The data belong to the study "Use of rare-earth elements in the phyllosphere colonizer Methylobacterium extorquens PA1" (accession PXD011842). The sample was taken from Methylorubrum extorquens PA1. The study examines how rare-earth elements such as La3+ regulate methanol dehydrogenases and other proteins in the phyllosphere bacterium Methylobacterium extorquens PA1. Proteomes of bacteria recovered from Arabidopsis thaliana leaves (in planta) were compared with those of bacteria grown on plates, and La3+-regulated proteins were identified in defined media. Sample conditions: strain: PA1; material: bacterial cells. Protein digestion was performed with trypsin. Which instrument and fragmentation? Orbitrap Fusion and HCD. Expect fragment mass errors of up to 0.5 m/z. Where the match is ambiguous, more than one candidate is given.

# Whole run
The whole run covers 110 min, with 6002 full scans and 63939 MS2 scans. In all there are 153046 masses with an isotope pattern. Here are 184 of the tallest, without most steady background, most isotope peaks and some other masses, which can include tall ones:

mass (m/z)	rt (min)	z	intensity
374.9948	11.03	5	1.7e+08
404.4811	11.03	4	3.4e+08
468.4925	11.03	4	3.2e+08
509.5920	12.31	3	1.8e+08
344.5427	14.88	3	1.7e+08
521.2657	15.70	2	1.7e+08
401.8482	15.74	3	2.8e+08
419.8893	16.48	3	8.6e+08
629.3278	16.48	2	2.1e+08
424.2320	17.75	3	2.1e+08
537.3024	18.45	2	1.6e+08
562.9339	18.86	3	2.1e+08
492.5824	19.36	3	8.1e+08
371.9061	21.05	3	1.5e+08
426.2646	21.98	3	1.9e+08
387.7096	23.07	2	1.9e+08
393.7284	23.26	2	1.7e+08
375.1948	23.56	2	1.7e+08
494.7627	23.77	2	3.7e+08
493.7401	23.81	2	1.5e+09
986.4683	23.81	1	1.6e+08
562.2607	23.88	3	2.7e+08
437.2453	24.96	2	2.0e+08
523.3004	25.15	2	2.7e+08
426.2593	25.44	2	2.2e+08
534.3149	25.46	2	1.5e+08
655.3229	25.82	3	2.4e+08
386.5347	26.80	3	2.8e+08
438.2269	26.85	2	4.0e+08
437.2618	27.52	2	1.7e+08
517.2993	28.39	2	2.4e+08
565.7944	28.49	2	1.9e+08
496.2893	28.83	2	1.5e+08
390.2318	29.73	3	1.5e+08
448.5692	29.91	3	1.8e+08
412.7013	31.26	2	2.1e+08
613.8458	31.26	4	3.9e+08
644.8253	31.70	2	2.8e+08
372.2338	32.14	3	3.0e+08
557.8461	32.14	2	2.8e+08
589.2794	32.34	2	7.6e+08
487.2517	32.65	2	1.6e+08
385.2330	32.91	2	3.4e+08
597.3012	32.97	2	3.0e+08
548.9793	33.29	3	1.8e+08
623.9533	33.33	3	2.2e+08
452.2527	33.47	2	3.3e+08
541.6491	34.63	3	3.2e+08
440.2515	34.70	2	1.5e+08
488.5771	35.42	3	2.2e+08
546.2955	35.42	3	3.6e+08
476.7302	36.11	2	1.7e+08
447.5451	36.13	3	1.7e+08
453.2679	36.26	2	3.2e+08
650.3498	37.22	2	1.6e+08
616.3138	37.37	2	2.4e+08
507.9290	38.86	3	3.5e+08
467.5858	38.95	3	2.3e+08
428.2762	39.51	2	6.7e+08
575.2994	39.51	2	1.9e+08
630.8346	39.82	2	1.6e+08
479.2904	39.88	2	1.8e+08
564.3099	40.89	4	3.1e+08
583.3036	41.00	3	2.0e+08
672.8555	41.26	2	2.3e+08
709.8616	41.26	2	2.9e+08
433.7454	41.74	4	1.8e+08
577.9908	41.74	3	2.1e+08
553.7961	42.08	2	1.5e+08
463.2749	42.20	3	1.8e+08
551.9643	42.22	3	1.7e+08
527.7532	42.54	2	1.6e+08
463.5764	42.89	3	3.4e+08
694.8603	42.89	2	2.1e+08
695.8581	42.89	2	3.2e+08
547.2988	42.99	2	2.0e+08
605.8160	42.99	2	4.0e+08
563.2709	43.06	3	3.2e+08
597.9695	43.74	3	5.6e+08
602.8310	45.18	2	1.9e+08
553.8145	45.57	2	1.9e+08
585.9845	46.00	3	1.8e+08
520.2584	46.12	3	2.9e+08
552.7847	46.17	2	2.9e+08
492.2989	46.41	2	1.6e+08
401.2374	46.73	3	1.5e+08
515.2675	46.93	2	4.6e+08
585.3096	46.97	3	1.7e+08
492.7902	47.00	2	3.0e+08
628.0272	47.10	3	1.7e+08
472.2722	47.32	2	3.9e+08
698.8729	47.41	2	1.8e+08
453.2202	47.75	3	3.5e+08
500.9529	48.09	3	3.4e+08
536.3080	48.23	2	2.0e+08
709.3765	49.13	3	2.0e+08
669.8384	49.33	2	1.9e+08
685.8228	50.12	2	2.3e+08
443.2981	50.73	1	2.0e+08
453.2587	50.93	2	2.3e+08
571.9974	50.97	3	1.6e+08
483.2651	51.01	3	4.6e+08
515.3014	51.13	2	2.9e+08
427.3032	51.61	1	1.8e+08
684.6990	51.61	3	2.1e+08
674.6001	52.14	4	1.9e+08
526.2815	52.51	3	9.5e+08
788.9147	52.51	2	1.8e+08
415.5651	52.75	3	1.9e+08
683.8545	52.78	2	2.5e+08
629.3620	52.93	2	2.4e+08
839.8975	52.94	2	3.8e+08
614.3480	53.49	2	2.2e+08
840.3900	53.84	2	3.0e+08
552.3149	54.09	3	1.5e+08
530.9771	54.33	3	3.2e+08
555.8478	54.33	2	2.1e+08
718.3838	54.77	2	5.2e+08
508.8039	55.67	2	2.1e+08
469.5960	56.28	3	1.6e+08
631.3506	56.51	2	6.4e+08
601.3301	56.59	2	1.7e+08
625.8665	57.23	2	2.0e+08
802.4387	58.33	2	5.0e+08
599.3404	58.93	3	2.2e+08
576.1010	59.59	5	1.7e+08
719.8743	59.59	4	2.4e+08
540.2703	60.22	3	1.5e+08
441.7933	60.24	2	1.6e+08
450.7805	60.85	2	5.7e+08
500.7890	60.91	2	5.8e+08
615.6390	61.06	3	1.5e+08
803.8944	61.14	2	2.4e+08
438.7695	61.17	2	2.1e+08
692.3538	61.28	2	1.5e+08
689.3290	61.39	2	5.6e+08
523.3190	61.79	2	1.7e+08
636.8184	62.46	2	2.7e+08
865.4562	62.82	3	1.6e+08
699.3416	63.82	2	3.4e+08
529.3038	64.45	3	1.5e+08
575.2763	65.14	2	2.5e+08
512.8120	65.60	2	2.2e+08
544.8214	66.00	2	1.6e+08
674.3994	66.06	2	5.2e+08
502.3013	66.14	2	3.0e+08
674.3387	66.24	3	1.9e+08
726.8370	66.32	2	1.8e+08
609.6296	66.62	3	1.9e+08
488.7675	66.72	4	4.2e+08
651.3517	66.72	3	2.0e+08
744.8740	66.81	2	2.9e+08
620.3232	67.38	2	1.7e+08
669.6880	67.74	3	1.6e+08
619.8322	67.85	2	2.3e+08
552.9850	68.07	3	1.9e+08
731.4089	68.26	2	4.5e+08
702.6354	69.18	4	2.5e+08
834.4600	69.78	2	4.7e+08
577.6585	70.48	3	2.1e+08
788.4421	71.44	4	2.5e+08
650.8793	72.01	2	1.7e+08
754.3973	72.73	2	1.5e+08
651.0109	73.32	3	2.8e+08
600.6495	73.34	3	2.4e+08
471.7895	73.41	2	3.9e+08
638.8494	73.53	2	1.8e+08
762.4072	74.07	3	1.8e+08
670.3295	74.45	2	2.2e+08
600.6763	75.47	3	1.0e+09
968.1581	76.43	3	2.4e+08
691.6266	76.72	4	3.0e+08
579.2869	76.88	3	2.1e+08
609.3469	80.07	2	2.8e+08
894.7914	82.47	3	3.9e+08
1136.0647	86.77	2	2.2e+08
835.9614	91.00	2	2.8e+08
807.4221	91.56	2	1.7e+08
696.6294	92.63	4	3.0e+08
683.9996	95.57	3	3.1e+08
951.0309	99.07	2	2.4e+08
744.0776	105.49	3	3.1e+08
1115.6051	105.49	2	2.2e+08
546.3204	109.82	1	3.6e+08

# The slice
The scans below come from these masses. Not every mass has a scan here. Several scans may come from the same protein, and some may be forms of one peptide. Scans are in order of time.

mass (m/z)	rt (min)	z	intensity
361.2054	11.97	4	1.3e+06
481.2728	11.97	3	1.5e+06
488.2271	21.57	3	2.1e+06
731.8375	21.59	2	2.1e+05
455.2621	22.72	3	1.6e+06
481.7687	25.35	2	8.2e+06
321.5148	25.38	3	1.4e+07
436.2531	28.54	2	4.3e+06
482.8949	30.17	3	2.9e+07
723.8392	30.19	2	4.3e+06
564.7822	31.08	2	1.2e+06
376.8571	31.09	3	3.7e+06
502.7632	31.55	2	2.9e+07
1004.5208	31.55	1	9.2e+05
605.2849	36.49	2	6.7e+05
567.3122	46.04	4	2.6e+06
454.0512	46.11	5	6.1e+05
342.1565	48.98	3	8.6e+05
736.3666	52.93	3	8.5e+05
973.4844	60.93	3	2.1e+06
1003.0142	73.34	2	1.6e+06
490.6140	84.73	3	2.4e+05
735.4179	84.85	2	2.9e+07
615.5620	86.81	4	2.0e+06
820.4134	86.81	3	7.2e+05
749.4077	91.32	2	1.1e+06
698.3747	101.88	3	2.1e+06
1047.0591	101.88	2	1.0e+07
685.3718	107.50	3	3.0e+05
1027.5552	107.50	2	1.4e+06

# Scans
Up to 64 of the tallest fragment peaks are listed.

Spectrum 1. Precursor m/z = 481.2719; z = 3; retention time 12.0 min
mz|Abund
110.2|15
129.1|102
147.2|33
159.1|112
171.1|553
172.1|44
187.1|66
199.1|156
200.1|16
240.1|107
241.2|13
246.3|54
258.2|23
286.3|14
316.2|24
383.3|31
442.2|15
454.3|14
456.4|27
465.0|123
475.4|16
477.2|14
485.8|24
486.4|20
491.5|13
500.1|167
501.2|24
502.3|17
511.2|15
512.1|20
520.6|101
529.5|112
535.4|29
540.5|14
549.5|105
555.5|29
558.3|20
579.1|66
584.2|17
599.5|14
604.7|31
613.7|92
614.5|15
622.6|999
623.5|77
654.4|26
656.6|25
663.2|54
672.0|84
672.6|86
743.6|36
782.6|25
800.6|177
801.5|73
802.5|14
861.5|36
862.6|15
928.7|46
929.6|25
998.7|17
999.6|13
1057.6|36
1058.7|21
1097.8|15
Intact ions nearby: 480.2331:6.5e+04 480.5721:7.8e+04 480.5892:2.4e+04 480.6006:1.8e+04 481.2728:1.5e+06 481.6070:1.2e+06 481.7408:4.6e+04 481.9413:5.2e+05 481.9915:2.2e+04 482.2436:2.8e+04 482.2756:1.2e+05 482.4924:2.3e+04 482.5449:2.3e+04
Likeliest peptide: VVSVEKGSTTAHVK (confidence 0.99)
Annotated peaks:
y12++: 622.6
a2: 171.1
y8: 800.6
b2: 199.1
y9++: 465.0
y10++: 529.5
y1-H2O: 129.1
y10-H2O++: 520.6
y12-H2O++: 613.7
y13++: 672.0
y8 isotope: 801.5
y11++: 579.1
y2: 246.3
y9: 928.7
y7: 743.6
y10: 1057.6
y1: 147.2
y3: 383.3
y5: 555.5
y8-H2O: 782.6
y6: 656.6
y9 isotope: 929.6
a3: 258.2
y10 isotope: 1058.7

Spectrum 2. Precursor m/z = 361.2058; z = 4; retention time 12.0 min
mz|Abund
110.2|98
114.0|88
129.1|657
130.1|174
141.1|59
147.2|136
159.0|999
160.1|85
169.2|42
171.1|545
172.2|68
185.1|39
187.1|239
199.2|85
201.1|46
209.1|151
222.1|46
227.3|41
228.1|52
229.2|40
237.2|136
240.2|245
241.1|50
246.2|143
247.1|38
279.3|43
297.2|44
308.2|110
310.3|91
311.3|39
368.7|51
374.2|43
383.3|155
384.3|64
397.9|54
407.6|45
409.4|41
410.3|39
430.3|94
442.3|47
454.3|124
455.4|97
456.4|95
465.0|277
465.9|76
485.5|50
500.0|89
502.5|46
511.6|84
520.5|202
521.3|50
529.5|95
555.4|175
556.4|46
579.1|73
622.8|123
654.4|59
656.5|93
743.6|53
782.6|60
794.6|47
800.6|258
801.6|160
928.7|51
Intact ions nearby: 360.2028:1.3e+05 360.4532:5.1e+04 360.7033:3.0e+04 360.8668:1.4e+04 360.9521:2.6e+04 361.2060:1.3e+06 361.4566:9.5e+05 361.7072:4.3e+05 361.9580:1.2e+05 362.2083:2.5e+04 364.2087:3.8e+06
The same neutral mass as scan 1, at another charge and at about the same time. Shared peaks include that scan's y6, y7, y8, y9, y9++, y10++, y11++ and y12++.
Likeliest peptide: VVSVEKGSTTAHVK (confidence 0.99)
Annotated peaks:
y1-H2O: 129.1
a2: 171.1
y9++: 465.0
y8: 800.6
y10-H2O++: 520.5
y5: 555.4
y8 isotope: 801.6
y3: 383.3
y2: 246.2
y1: 147.2
y4: 454.3
y12++: 622.8
imm H: 110.2
y10++: 529.5
y6: 656.5
b2: 199.2
y11++: 579.1
y7: 743.6
y9: 928.7
y5 isotope: 556.4

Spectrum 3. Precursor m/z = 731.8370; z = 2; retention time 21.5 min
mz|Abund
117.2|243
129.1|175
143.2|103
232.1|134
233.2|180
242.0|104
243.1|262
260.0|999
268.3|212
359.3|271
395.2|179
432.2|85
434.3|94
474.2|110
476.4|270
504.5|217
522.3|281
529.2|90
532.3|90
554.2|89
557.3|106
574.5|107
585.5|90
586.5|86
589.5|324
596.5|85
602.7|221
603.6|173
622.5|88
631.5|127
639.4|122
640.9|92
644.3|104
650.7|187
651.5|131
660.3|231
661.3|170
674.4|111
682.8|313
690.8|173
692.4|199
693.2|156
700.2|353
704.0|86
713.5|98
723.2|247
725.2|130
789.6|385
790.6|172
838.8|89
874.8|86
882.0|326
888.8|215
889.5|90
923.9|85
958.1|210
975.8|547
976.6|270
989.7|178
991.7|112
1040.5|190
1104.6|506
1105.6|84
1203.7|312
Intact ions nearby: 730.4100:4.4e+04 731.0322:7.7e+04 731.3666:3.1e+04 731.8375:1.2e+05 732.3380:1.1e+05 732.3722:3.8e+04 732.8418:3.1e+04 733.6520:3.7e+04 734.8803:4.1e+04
Likeliest peptide: VC[Carbamidomethyl]VDTVEAGHM[Oxidation]TK (confidence 0.99)
Annotated peaks:
b2: 260.0
y10: 1104.6
y7: 789.6
y5: 589.5
y12++: 682.8
y11: 1203.7
b3: 359.3
parent-H2O++: 723.2
y6: 660.3
y11++: 602.7
y3: 395.2
y9: 989.7
y7 isotope: 790.6
a2: 232.1
b6: 674.4
b4: 474.2
b5-H2O: 557.3
y4: 532.3
y10 isotope: 1105.6

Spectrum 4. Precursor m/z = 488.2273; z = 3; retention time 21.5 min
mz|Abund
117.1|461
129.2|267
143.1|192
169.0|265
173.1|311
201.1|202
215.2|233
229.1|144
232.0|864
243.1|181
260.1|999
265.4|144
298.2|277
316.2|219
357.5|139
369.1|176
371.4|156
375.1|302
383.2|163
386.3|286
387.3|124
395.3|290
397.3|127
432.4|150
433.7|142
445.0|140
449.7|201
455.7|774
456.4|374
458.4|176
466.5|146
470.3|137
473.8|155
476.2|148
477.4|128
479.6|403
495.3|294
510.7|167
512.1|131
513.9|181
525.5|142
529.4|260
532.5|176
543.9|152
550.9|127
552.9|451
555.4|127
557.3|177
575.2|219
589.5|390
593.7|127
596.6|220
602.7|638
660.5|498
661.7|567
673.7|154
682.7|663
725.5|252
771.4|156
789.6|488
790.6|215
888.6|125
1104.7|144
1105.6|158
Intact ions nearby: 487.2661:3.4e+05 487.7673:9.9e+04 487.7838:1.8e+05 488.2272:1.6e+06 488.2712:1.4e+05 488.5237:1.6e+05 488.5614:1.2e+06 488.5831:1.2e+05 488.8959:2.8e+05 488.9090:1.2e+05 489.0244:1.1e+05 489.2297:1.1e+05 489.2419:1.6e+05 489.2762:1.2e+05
Same neutral mass as scan 3, at another charge and at about the same time. Recurring here: scan 3's b2, y4, y5, y6, y7, y10, y11++ and y12++.
Likeliest peptide: VC[Carbamidomethyl]VDTVEAGHM[Oxidation]TK (confidence 0.99)
Annotated peaks:
b2: 260.1
y12++: 682.7
y11++: 602.7
y6: 660.5
y7: 789.6
y10++: 552.9
y5: 589.5
b4-H2O: 456.4
y9++: 495.3
y3 or y7++: 395.3
y1-H2O: 129.2
b5: 575.2
y7 isotope: 790.6
b5-H2O: 557.3
y10+++: 369.1
y4: 532.5
b9++: 466.5
y10: 1104.7
y8++: 445.0
y8: 888.6

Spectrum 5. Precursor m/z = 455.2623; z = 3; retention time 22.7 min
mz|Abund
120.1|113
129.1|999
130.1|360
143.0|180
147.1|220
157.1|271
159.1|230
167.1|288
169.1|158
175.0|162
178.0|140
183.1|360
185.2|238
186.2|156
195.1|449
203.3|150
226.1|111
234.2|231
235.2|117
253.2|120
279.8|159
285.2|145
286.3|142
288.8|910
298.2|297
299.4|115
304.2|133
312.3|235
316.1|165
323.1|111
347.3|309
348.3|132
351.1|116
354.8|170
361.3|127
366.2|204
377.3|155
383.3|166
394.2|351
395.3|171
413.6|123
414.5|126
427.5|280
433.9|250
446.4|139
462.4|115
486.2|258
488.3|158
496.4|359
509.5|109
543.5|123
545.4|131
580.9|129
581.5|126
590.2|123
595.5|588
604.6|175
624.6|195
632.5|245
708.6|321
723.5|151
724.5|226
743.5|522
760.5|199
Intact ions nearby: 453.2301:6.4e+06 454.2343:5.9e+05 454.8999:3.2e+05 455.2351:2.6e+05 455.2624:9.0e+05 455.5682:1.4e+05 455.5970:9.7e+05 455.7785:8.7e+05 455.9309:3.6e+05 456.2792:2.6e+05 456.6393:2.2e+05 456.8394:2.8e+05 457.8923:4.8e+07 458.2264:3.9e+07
Likeliest peptide: AKGHPIQGIDISK (confidence 0.99)
Annotated peaks:
y1-H2O or b3++: 129.1
b2-NH3: 183.1
b4: 394.2
y3: 347.3
y6: 632.5
y2: 234.2
y1: 147.1
y7: 760.5
y4: 462.4
b10++: 509.5

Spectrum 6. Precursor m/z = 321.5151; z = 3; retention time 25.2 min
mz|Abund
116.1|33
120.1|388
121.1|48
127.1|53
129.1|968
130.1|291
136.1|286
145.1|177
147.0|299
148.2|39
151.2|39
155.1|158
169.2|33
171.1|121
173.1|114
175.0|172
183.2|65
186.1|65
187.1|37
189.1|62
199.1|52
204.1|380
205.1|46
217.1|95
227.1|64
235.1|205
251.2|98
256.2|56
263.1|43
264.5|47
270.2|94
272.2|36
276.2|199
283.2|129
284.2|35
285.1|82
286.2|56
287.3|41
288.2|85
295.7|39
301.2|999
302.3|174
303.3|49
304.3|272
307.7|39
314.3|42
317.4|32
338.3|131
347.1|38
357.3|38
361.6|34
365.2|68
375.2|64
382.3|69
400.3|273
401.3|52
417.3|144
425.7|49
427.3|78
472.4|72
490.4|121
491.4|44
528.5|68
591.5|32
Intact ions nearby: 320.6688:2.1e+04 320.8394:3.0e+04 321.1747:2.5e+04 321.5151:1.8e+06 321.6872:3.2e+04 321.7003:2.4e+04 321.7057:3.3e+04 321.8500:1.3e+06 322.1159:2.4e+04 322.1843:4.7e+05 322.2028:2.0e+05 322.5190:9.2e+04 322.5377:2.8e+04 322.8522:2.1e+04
Likeliest peptide: ATDFKVPGK (confidence 0.99)
Annotated peaks:
y3: 301.2
y1-H2O: 129.1
imm F: 120.1
y2: 204.1
y1: 147.0
y4: 400.3
b2-H2O: 155.1
y6++: 338.3
y3-H2O: 283.2
b2: 173.1
b3-H2O: 270.2
b3: 288.2
y5: 528.5
y4 isotope: 401.3

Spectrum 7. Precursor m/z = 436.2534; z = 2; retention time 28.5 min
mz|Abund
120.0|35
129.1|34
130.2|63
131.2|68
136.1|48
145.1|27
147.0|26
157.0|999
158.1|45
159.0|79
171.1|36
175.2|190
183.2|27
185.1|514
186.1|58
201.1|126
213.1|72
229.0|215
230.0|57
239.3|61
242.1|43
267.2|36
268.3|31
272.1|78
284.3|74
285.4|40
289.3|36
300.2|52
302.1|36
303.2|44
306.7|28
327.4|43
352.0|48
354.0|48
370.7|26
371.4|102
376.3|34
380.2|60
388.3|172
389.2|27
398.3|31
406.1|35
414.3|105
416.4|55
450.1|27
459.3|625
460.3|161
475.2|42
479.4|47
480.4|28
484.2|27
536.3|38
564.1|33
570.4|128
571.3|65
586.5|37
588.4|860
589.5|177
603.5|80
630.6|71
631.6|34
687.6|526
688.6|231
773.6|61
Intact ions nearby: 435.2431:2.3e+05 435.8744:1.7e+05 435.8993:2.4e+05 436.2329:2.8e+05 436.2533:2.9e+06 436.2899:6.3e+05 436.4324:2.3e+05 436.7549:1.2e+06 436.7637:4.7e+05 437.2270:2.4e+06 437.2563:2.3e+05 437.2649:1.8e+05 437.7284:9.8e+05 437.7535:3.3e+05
Likeliest peptide: ALVEAVNR (confidence 0.99)
Annotated peaks:
a2 or y1-H2O: 157.0
y5: 588.4
y4: 459.3
y6: 687.6
b2: 185.1
y6 isotope: 688.6
y1: 175.2
y5 isotope: 589.5
y3: 388.3
y4 isotope: 460.3
y5-H2O: 570.4
b3: 284.3
y2: 289.3
y3 isotope: 389.2

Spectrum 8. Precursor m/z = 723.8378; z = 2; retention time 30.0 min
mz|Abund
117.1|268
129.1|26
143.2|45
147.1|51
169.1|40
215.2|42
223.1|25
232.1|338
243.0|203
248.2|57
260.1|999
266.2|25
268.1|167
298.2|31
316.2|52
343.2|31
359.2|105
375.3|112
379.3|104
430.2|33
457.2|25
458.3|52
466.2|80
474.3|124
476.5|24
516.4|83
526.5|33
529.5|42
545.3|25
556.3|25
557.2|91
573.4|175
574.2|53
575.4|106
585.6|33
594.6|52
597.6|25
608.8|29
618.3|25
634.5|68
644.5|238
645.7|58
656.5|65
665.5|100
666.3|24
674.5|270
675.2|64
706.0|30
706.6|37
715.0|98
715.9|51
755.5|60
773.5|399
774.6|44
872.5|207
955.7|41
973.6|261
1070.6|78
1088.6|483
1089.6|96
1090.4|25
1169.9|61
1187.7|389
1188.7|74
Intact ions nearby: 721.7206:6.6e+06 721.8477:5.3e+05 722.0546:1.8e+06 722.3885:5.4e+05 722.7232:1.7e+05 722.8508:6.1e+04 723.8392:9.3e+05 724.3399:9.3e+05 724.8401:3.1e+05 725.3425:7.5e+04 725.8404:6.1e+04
Against scan 3, the neutral mass is about 16.00 Da lighter. Shared peaks include that scan's b2, b3 and b4. Shifted by that mass: scan 3's y3 to 379.3, y4 to 516.4, y5 to 573.4, y6 to 644.5, y7 to 773.5.
Likeliest peptide: VC[Carbamidomethyl]VDTVEAGHMTK (confidence 0.99)
Annotated peaks:
b2: 260.1
y10: 1088.6
y7: 773.5
y11: 1187.7
a2: 232.1
b6 or y12++: 674.5
y9: 973.6
y6: 644.5
y8: 872.5
y5: 573.4
b4: 474.3
b5: 575.4
b3: 359.2
y3: 379.3
y12-H2O++: 665.5
parent-H2O++: 715.0
y10 isotope: 1089.6
b5-H2O: 557.2
y4: 516.4
y10-H2O: 1070.6
y11 isotope: 1188.7
b6-H2O: 656.5
y7-H2O: 755.5
y6 isotope: 645.7
y2: 248.2
y7 isotope: 774.6
y5-NH3: 556.3

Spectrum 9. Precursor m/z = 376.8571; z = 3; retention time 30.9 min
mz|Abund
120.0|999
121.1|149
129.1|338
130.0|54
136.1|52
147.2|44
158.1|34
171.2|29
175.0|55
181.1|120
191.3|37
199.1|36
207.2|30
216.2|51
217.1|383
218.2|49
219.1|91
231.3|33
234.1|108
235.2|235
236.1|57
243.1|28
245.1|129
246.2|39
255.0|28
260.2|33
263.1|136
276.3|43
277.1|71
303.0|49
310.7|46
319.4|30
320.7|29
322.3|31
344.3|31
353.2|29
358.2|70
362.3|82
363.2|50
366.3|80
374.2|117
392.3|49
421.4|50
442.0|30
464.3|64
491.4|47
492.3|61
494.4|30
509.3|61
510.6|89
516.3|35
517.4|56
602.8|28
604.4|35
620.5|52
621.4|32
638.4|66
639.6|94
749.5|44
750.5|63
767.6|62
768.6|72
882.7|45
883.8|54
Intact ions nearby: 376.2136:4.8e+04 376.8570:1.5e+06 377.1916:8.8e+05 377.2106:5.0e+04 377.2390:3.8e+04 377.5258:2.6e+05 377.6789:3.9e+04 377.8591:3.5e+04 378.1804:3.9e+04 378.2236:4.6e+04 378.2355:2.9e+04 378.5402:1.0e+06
Likeliest peptide: VFDEEFKSK (confidence 0.99)
Annotated peaks:
imm F: 120.0
y2-NH3: 217.1
y1-H2O: 129.1
y2: 234.1
a2: 219.1
y3 or b3: 362.3
y5: 638.4
y4: 509.3
y2-H2O: 216.2
y1: 147.2

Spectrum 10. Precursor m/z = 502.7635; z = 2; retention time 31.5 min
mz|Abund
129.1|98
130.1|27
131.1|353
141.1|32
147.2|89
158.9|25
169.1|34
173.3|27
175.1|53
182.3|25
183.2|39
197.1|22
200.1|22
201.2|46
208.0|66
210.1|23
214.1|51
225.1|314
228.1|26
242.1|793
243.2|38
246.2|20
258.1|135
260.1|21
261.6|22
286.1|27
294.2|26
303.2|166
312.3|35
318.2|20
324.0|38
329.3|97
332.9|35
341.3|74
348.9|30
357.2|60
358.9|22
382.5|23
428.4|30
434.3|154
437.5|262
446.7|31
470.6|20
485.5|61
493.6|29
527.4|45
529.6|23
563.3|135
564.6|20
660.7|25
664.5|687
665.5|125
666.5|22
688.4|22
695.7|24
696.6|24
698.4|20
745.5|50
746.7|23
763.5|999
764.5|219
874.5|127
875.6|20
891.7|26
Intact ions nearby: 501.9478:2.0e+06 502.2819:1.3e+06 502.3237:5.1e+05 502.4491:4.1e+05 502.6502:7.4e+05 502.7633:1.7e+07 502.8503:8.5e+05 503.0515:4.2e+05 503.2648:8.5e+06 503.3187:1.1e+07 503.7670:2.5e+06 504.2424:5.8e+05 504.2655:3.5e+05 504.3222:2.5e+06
Likeliest peptide: LQVTEMQR (confidence 0.99)
Annotated peaks:
y6: 763.5
b2: 242.1
y5: 664.5
b2-NH3: 225.1
y7-H2O++: 437.5
y6 isotope: 764.5
y2: 303.2
y3: 434.3
y4: 563.3
y7-NH3: 874.5
y5 isotope: 665.5
b3: 341.3
y1: 175.1
a2: 214.1
y6-H2O: 745.5
y7-NH3 isotope: 875.6

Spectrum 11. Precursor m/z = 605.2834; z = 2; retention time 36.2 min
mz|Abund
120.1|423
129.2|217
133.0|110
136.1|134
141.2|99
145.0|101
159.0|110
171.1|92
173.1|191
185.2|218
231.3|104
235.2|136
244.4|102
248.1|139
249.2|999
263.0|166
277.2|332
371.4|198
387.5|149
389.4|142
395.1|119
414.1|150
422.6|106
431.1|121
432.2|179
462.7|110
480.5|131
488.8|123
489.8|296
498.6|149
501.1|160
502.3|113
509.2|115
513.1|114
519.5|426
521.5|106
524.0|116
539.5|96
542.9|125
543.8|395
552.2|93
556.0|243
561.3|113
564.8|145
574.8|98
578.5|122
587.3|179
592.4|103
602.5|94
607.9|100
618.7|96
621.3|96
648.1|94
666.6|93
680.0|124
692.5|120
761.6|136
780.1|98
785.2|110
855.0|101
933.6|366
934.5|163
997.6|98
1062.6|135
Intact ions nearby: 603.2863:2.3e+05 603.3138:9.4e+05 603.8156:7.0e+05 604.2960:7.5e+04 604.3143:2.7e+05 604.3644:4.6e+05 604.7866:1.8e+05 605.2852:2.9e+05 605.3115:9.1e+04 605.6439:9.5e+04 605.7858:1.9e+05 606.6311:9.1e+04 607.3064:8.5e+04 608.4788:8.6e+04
Likeliest peptide: FEGDDGTVIEK (confidence 0.70); else something unlisted (confidence 0.30)
Annotated peaks:
a2: 249.2
y9: 933.6
b2: 277.2
y1-H2O: 129.2
y3-H2O: 371.4
y3: 389.4
y7: 761.6
y10: 1062.6
b6: 621.3

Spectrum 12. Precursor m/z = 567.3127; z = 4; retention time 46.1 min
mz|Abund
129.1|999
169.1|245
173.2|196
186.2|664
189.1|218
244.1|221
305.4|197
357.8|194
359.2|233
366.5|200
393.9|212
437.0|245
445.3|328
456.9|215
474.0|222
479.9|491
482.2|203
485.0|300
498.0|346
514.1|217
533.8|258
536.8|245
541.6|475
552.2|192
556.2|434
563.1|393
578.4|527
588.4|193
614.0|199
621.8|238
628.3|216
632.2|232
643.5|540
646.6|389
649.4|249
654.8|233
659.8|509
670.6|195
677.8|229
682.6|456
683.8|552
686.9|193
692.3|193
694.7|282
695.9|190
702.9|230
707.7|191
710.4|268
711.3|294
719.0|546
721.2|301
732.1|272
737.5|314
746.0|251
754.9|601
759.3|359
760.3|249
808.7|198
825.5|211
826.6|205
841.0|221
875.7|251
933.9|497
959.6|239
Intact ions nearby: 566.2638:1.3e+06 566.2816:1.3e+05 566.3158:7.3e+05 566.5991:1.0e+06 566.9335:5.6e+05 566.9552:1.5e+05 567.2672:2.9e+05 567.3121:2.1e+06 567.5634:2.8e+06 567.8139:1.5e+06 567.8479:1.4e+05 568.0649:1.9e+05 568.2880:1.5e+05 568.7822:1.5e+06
Likeliest peptide: GKSEDEIAEILKKPPTKPSQA (confidence 0.99)
Annotated peaks:
b2: 186.2
y14++: 754.9
b19+++: 683.8
y13++: 719.0
y13+++: 479.9
y10++: 541.6
parent-H2O++++: 563.1
b7: 759.3
y20+++: 737.5
y19+++: 694.7
y16++: 875.7
b2-NH3: 169.1
b10++: 536.8
b9: 959.6
y12++ or b18+++: 654.8
b6-H2O: 628.3
y8: 825.5

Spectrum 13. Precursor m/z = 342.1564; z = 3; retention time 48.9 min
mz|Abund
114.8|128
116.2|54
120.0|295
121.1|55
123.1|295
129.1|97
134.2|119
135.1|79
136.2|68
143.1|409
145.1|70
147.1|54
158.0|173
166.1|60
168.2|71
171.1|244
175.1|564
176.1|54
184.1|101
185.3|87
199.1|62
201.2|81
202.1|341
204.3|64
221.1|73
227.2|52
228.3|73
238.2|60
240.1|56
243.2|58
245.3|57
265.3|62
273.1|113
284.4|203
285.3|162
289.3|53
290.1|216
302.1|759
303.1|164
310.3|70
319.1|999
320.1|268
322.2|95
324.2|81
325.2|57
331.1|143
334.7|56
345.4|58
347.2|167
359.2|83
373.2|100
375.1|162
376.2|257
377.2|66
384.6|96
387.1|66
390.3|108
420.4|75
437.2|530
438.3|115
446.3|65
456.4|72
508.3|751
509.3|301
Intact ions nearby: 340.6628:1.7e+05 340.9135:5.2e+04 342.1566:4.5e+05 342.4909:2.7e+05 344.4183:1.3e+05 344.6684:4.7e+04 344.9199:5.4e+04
Likeliest peptide: unassigned

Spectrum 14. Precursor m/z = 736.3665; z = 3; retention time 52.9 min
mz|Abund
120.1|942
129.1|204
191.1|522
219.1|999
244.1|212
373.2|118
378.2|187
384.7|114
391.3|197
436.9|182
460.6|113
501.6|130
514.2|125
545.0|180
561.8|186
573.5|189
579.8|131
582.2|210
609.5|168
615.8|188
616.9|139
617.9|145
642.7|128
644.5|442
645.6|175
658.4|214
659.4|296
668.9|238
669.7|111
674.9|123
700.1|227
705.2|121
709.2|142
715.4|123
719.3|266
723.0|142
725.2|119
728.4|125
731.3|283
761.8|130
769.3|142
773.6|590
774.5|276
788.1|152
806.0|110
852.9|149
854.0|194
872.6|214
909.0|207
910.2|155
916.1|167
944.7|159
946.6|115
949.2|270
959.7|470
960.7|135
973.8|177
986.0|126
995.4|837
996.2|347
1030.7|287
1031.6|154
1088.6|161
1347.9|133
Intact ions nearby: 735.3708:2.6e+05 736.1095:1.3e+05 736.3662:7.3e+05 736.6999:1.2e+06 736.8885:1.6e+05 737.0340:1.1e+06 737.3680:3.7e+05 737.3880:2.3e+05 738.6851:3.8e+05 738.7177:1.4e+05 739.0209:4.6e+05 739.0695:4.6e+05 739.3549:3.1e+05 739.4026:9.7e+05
Compared with scan 8, the neutral mass is about 760.42 Da heavier. Shared peaks include that scan's y5, y6, y7, y8, y9 and y10.
Likeliest peptide: FAATLEKVC[Carbamidomethyl]VDTVEAGHMTK (confidence 0.99)
Annotated peaks:
b2: 219.1
imm F: 120.1
y18++: 995.4
y7: 773.6
a2: 191.1
y17++: 959.7
y6: 644.5
b12-H2O++: 659.4
y19++: 1030.7
y7 isotope: 774.5
y8: 872.6
y16++: 909.0
b4: 391.3
y5: 573.5
y8++: 436.9
y10++: 545.0
y9: 973.8
y6 isotope: 645.6
y10: 1088.6
y14++: 788.1
y15++: 852.9
b11++: 617.9
b13-H2O++: 709.2
y12: 1347.9
b4-H2O: 373.2

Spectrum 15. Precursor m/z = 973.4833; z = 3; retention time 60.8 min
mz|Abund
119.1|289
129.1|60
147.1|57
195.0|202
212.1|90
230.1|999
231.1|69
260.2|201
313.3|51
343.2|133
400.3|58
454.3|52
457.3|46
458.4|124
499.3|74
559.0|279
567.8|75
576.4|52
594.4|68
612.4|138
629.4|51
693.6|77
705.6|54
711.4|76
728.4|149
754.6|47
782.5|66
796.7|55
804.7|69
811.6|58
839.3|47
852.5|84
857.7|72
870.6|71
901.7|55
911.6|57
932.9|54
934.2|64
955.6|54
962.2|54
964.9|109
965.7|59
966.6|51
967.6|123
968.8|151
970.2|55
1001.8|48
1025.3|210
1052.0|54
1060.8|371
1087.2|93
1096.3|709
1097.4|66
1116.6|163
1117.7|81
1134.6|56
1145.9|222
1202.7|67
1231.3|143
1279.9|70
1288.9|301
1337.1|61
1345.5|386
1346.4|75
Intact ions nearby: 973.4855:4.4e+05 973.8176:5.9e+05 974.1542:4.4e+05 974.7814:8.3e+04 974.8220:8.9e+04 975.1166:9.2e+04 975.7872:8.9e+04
Likeliest peptide: no confident match

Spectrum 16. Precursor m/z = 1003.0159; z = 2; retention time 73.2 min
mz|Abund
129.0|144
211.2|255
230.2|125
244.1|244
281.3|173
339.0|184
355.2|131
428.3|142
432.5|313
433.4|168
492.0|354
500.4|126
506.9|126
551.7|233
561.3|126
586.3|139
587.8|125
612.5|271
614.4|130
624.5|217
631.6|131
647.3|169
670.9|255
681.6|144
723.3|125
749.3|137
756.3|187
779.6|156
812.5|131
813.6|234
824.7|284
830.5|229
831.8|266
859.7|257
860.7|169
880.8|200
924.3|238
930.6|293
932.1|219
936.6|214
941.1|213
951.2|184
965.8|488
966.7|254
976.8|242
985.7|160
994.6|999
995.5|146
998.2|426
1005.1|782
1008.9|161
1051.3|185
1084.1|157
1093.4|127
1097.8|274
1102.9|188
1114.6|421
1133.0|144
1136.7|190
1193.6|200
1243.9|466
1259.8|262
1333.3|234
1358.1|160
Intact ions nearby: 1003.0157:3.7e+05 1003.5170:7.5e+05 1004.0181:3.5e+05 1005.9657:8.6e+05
Likeliest peptide: no confident match

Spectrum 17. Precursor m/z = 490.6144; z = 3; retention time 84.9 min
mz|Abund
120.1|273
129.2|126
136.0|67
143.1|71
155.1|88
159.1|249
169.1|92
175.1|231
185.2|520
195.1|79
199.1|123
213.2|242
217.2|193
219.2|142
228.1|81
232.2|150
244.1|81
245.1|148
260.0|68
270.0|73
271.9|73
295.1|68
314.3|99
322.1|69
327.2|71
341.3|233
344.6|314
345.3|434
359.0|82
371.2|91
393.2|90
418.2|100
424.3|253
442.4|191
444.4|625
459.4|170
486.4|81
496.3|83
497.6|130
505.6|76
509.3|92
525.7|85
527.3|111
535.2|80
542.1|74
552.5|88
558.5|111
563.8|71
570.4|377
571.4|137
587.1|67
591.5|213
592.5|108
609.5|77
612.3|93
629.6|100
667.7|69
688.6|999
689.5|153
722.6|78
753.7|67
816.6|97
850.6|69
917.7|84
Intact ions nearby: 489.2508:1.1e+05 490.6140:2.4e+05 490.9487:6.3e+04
Likeliest peptide: LVPGWTQPFVIGR (confidence 0.99)
Annotated peaks:
y6: 688.6
y4: 444.4
a2: 185.2
y3: 345.3
y6++: 344.6
imm F: 120.1
imm W: 159.1
b2: 213.2
y1: 175.1
y5: 591.5
y8++: 459.4
y6 isotope: 689.5
y2: 232.2
y5 isotope: 592.5
y11++: 629.6
y7: 816.6
y9++: 552.5
y8: 917.7
b2-H2O: 195.1
b10++: 563.8
y3-H2O: 327.2

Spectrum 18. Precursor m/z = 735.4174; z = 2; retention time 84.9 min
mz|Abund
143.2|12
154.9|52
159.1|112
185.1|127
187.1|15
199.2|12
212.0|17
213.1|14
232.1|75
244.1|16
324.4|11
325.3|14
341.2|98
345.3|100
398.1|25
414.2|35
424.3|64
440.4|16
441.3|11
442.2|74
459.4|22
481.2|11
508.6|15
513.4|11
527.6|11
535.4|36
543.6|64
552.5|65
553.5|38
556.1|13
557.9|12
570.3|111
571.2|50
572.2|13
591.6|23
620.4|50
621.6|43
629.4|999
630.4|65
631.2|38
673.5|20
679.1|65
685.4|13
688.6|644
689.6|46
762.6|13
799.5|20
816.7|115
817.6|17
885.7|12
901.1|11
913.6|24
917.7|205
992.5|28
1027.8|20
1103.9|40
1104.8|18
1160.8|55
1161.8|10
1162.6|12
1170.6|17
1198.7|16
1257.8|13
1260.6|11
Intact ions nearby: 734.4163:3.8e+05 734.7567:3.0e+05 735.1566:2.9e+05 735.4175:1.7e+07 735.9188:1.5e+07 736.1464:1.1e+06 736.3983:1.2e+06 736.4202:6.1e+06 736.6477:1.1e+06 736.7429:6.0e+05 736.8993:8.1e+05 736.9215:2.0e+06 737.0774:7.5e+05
Same neutral mass as scan 17, at another charge and at about the same time. The peaks in common include scan 17's y3, y5, y6, y7, y8, y8++, y9++ and y11++.
Likeliest peptide: LVPGWTQPFVIGR (confidence 0.99)
Annotated peaks:
y11++: 629.4
y6: 688.6
y8: 917.7
y7: 816.7
imm W: 159.1
y3: 345.3
y9++: 552.5
y12++: 679.1
y9-H2O++: 543.6
y10: 1160.8
y6 isotope: 689.6
b5-H2O: 535.4
y5: 591.6
y8++: 459.4
y7 isotope: 817.6
y10 isotope: 1161.8

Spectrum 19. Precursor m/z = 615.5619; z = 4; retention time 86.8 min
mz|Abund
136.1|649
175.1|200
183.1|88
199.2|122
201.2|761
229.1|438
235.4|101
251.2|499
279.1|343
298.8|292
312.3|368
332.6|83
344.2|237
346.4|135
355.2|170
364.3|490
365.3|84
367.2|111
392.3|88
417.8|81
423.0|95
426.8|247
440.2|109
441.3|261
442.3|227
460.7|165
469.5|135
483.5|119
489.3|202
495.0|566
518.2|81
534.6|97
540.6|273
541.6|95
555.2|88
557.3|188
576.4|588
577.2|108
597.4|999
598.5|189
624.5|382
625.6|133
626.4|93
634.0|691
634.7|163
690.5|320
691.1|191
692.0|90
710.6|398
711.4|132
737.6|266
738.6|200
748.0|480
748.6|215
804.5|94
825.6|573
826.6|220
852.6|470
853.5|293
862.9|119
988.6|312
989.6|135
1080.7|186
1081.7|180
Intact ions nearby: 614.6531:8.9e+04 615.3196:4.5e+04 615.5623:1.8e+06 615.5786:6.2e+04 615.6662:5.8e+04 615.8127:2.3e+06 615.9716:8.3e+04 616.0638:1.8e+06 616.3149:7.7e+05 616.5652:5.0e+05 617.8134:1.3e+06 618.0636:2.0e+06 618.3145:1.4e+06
Likeliest peptide: LIHPYLDLDLDYYDLGVEHR (confidence 0.99)
Annotated peaks:
y5 or b10++: 597.4
y10++: 634.0
imm Y: 136.1
y9++: 576.4
y7: 825.6
y8++: 495.0
b3: 364.3
y12++: 748.0
b7: 852.6
y6: 710.6
b5: 624.5
y2: 312.3
y11++: 690.5
y8: 988.6
b7 isotope: 853.5
b6: 737.6
y3: 441.3
b7++: 426.8
y7 isotope: 826.6
b9: 1080.7
y8 isotope: 989.6
b3-H2O: 346.4
b5 isotope: 625.6
y6 isotope: 711.4
a2: 199.2
b8++: 483.5
y13++: 804.5
b3 isotope: 365.3

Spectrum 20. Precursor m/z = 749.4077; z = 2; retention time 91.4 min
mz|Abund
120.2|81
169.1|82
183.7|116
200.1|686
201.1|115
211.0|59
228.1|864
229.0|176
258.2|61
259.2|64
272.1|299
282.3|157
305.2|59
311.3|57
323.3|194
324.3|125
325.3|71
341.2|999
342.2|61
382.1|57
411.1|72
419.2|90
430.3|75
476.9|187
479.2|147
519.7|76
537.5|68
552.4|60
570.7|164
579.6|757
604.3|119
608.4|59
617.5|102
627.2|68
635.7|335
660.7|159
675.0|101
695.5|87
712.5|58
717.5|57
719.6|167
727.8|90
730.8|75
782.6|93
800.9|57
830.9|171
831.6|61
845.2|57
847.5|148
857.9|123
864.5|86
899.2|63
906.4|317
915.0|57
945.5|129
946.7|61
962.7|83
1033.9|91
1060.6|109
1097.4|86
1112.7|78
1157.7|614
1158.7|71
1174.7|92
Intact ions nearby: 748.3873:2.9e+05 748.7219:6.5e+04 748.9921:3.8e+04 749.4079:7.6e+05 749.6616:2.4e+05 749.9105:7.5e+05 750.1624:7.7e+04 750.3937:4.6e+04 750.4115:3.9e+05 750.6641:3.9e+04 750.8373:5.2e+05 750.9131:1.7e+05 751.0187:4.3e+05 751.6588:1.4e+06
Likeliest peptide: NLLPDDGLQLFPR (confidence 0.99)
Annotated peaks:
b3: 341.2
b2: 228.1
y10++: 579.6
a2: 200.1
y10: 1157.7
y11++: 635.7
y2: 272.1
b3-H2O: 323.3
y5: 660.7
y8: 945.5
y9: 1060.6
y3: 419.2
imm F: 120.2
y10 isotope: 1158.7
y8 isotope: 946.7
b2-NH3: 211.0

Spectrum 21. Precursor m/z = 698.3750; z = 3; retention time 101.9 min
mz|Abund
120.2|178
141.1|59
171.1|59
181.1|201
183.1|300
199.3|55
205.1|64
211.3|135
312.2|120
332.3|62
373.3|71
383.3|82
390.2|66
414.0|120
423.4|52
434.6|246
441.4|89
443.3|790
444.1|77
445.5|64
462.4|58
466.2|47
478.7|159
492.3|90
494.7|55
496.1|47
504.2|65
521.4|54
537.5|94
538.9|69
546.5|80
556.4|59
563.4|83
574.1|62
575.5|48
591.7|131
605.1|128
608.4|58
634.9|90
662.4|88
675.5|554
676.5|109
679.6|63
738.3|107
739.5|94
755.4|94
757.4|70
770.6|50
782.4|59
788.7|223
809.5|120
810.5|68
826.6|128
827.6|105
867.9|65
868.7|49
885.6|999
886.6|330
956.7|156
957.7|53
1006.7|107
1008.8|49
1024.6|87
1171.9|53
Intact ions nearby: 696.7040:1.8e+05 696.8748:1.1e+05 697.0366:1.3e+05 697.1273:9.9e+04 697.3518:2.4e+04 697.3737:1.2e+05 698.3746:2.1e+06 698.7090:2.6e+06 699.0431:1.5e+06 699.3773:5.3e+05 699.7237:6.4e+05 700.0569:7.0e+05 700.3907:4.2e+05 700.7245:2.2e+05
Likeliest peptide: FGANFAFAPTLAPLTEINAK (confidence 0.99)
Annotated peaks:
y8: 885.6
y8++: 443.3
y6: 675.5
y8 isotope: 886.6
y7: 788.7
imm F: 120.2
y9: 956.7
b12++: 605.1
b8: 826.6
b8++: 414.0
b8-NH3: 809.5
y6 isotope: 676.5
b7: 755.4
b5: 537.5
y12++: 634.9
b10: 1024.6
b4-NH3: 373.3
b8-NH3 isotope: 810.5
b2: 205.1
y4: 445.5
y3: 332.3
b6: 608.4
y9 isotope: 957.7

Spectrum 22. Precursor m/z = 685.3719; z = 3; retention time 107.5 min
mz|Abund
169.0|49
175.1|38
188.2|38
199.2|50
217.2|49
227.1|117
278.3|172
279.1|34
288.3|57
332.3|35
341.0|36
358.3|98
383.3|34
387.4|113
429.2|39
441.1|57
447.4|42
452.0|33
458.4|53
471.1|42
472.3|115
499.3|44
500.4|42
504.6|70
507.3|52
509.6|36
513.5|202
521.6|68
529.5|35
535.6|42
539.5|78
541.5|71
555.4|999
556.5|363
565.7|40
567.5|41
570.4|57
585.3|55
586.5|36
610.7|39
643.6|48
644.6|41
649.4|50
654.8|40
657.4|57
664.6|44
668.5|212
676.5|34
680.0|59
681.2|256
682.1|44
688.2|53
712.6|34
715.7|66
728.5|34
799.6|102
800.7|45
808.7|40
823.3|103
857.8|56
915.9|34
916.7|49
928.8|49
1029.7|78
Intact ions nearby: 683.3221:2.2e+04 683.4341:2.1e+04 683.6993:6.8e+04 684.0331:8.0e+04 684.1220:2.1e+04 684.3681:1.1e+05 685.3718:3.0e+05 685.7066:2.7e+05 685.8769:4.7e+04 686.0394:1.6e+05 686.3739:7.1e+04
Likeliest peptide: FGPGLISEDLPEMIPAVLR (confidence 0.99)
Annotated peaks:
y5: 555.4
y5 isotope: 556.5
y6: 668.5
y9++: 513.5
y5++: 278.3
b5: 472.3
y3: 387.4
y7: 799.6
b10: 1029.7
y2: 288.3
y4: 458.4
y7 isotope: 800.7
y1: 175.1

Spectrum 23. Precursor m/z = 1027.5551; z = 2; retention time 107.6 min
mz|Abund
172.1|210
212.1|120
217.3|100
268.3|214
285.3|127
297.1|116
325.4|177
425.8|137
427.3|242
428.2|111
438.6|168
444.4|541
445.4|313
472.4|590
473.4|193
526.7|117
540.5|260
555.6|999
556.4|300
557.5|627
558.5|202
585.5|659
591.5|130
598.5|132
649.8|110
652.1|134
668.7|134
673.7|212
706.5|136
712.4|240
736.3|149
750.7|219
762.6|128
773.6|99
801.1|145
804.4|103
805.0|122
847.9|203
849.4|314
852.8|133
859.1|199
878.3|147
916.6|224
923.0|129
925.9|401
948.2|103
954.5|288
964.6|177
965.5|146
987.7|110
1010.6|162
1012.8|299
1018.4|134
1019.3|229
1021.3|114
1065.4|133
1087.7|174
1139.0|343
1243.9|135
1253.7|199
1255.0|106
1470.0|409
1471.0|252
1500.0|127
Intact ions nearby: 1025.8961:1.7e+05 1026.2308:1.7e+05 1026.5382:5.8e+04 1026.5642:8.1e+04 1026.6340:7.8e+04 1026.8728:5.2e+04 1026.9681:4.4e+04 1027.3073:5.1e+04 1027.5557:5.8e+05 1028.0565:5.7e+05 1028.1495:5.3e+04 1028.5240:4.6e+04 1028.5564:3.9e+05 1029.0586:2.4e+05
The same neutral mass as scan 22, at another charge and at about the same time. The peaks in common include scan 22's b5, y5 and y6.
Likeliest peptide: FGPGLISEDLPEMIPAVLR (confidence 0.90)
Annotated peaks:
y5: 555.6
b6: 585.5
a6: 557.5
b5: 472.4
a5: 444.4
y13: 1470.0
y17++: 925.9
y10: 1139.0
y5 isotope: 556.4
y13 isotope: 1471.0
b9: 916.6
y11: 1253.7
b5 isotope: 473.4
y6: 668.7
b14: 1500.0
a8: 773.6

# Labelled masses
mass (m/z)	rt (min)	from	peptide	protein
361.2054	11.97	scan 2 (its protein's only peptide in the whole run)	VVSVEKGSTTAHVK	Molybdenum-pterin binding protein (A0A1S1PBG1) (rests on one peptide)
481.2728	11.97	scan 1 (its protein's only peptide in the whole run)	VVSVEKGSTTAHVK	Molybdenum-pterin binding protein (A0A1S1PBG1) (rests on one peptide)
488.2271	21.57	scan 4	VC[Carbamidomethyl]VDTVEAGHM[Oxidation]TK	icd
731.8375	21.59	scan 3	VC[Carbamidomethyl]VDTVEAGHM[Oxidation]TK	icd
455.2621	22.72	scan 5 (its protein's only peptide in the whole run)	AKGHPIQGIDISK	Glycoside hydrolase (A0A1S1PA45) (rests on one peptide)
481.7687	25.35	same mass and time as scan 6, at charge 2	ATDFKVPGK	icd
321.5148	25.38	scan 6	ATDFKVPGK	icd
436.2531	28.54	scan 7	ALVEAVNR	nnrE
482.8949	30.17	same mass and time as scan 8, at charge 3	VC[Carbamidomethyl]VDTVEAGHMTK	icd
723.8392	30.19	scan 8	VC[Carbamidomethyl]VDTVEAGHMTK	icd
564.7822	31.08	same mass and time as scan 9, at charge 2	VFDEEFKSK	icd
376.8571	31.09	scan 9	VFDEEFKSK	icd
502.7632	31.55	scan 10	LQVTEMQR	Phasin family protein (A0AAX3WL84)
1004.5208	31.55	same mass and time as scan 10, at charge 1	LQVTEMQR	Phasin family protein (A0AAX3WL84)
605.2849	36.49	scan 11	FEGDDGTVIEK (uncertain)	icd, if the peptide is right
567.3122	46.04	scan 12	GKSEDEIAEILKKPPTKPSQA	Uncharacterized protein (A0A2N9AZ30)
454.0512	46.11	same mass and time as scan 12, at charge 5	GKSEDEIAEILKKPPTKPSQA	Uncharacterized protein (A0A2N9AZ30)
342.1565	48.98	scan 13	unlabelled	-
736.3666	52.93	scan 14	FAATLEKVC[Carbamidomethyl]VDTVEAGHMTK	icd
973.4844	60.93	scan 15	unlabelled	-
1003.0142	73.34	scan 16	unlabelled	-
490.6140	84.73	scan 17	LVPGWTQPFVIGR	icd
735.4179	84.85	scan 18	LVPGWTQPFVIGR	icd
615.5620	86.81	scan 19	LIHPYLDLDLDYYDLGVEHR	icd
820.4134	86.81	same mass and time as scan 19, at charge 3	LIHPYLDLDLDYYDLGVEHR	icd
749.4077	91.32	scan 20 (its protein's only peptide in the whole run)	NLLPDDGLQLFPR	Uncharacterized protein (A0A1S1P136) (rests on one peptide)
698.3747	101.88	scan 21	FGANFAFAPTLAPLTEINAK	Phasin family protein (A0AAX3WL84)
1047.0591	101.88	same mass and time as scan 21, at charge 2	FGANFAFAPTLAPLTEINAK	Phasin family protein (A0AAX3WL84)
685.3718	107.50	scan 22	FGPGLISEDLPEMIPAVLR	nnrE
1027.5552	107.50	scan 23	FGPGLISEDLPEMIPAVLR	nnrE

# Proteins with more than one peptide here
- Scans 3, 4, 6, 8, 9, 14, 17, 18 and 19: 6 peptides of Isocitrate dehydrogenase [NADP] (icd, A0A1S1P833, Methylorubrum extorquens). These scans cover residues 30-49, 120-132, 141-149, 228-236 and 353-372 of its 404 residues. Scan 11 may belong here too.
- Scans 7, 22 and 23: 2 peptides of Bifunctional NAD(P)H-hydrate repair enzyme (nnrE, A0AAX3WP31, Methylorubrum extorquens). These scans cover residues 144-151 and 483-501 of its 507 residues.
- Scans 10 and 21: 2 peptides of Phasin family protein (KEC54_12570, A0AAX3WL84, Methylorubrum extorquens). These scans cover residues 167-186 and 217-224 of its 250 residues.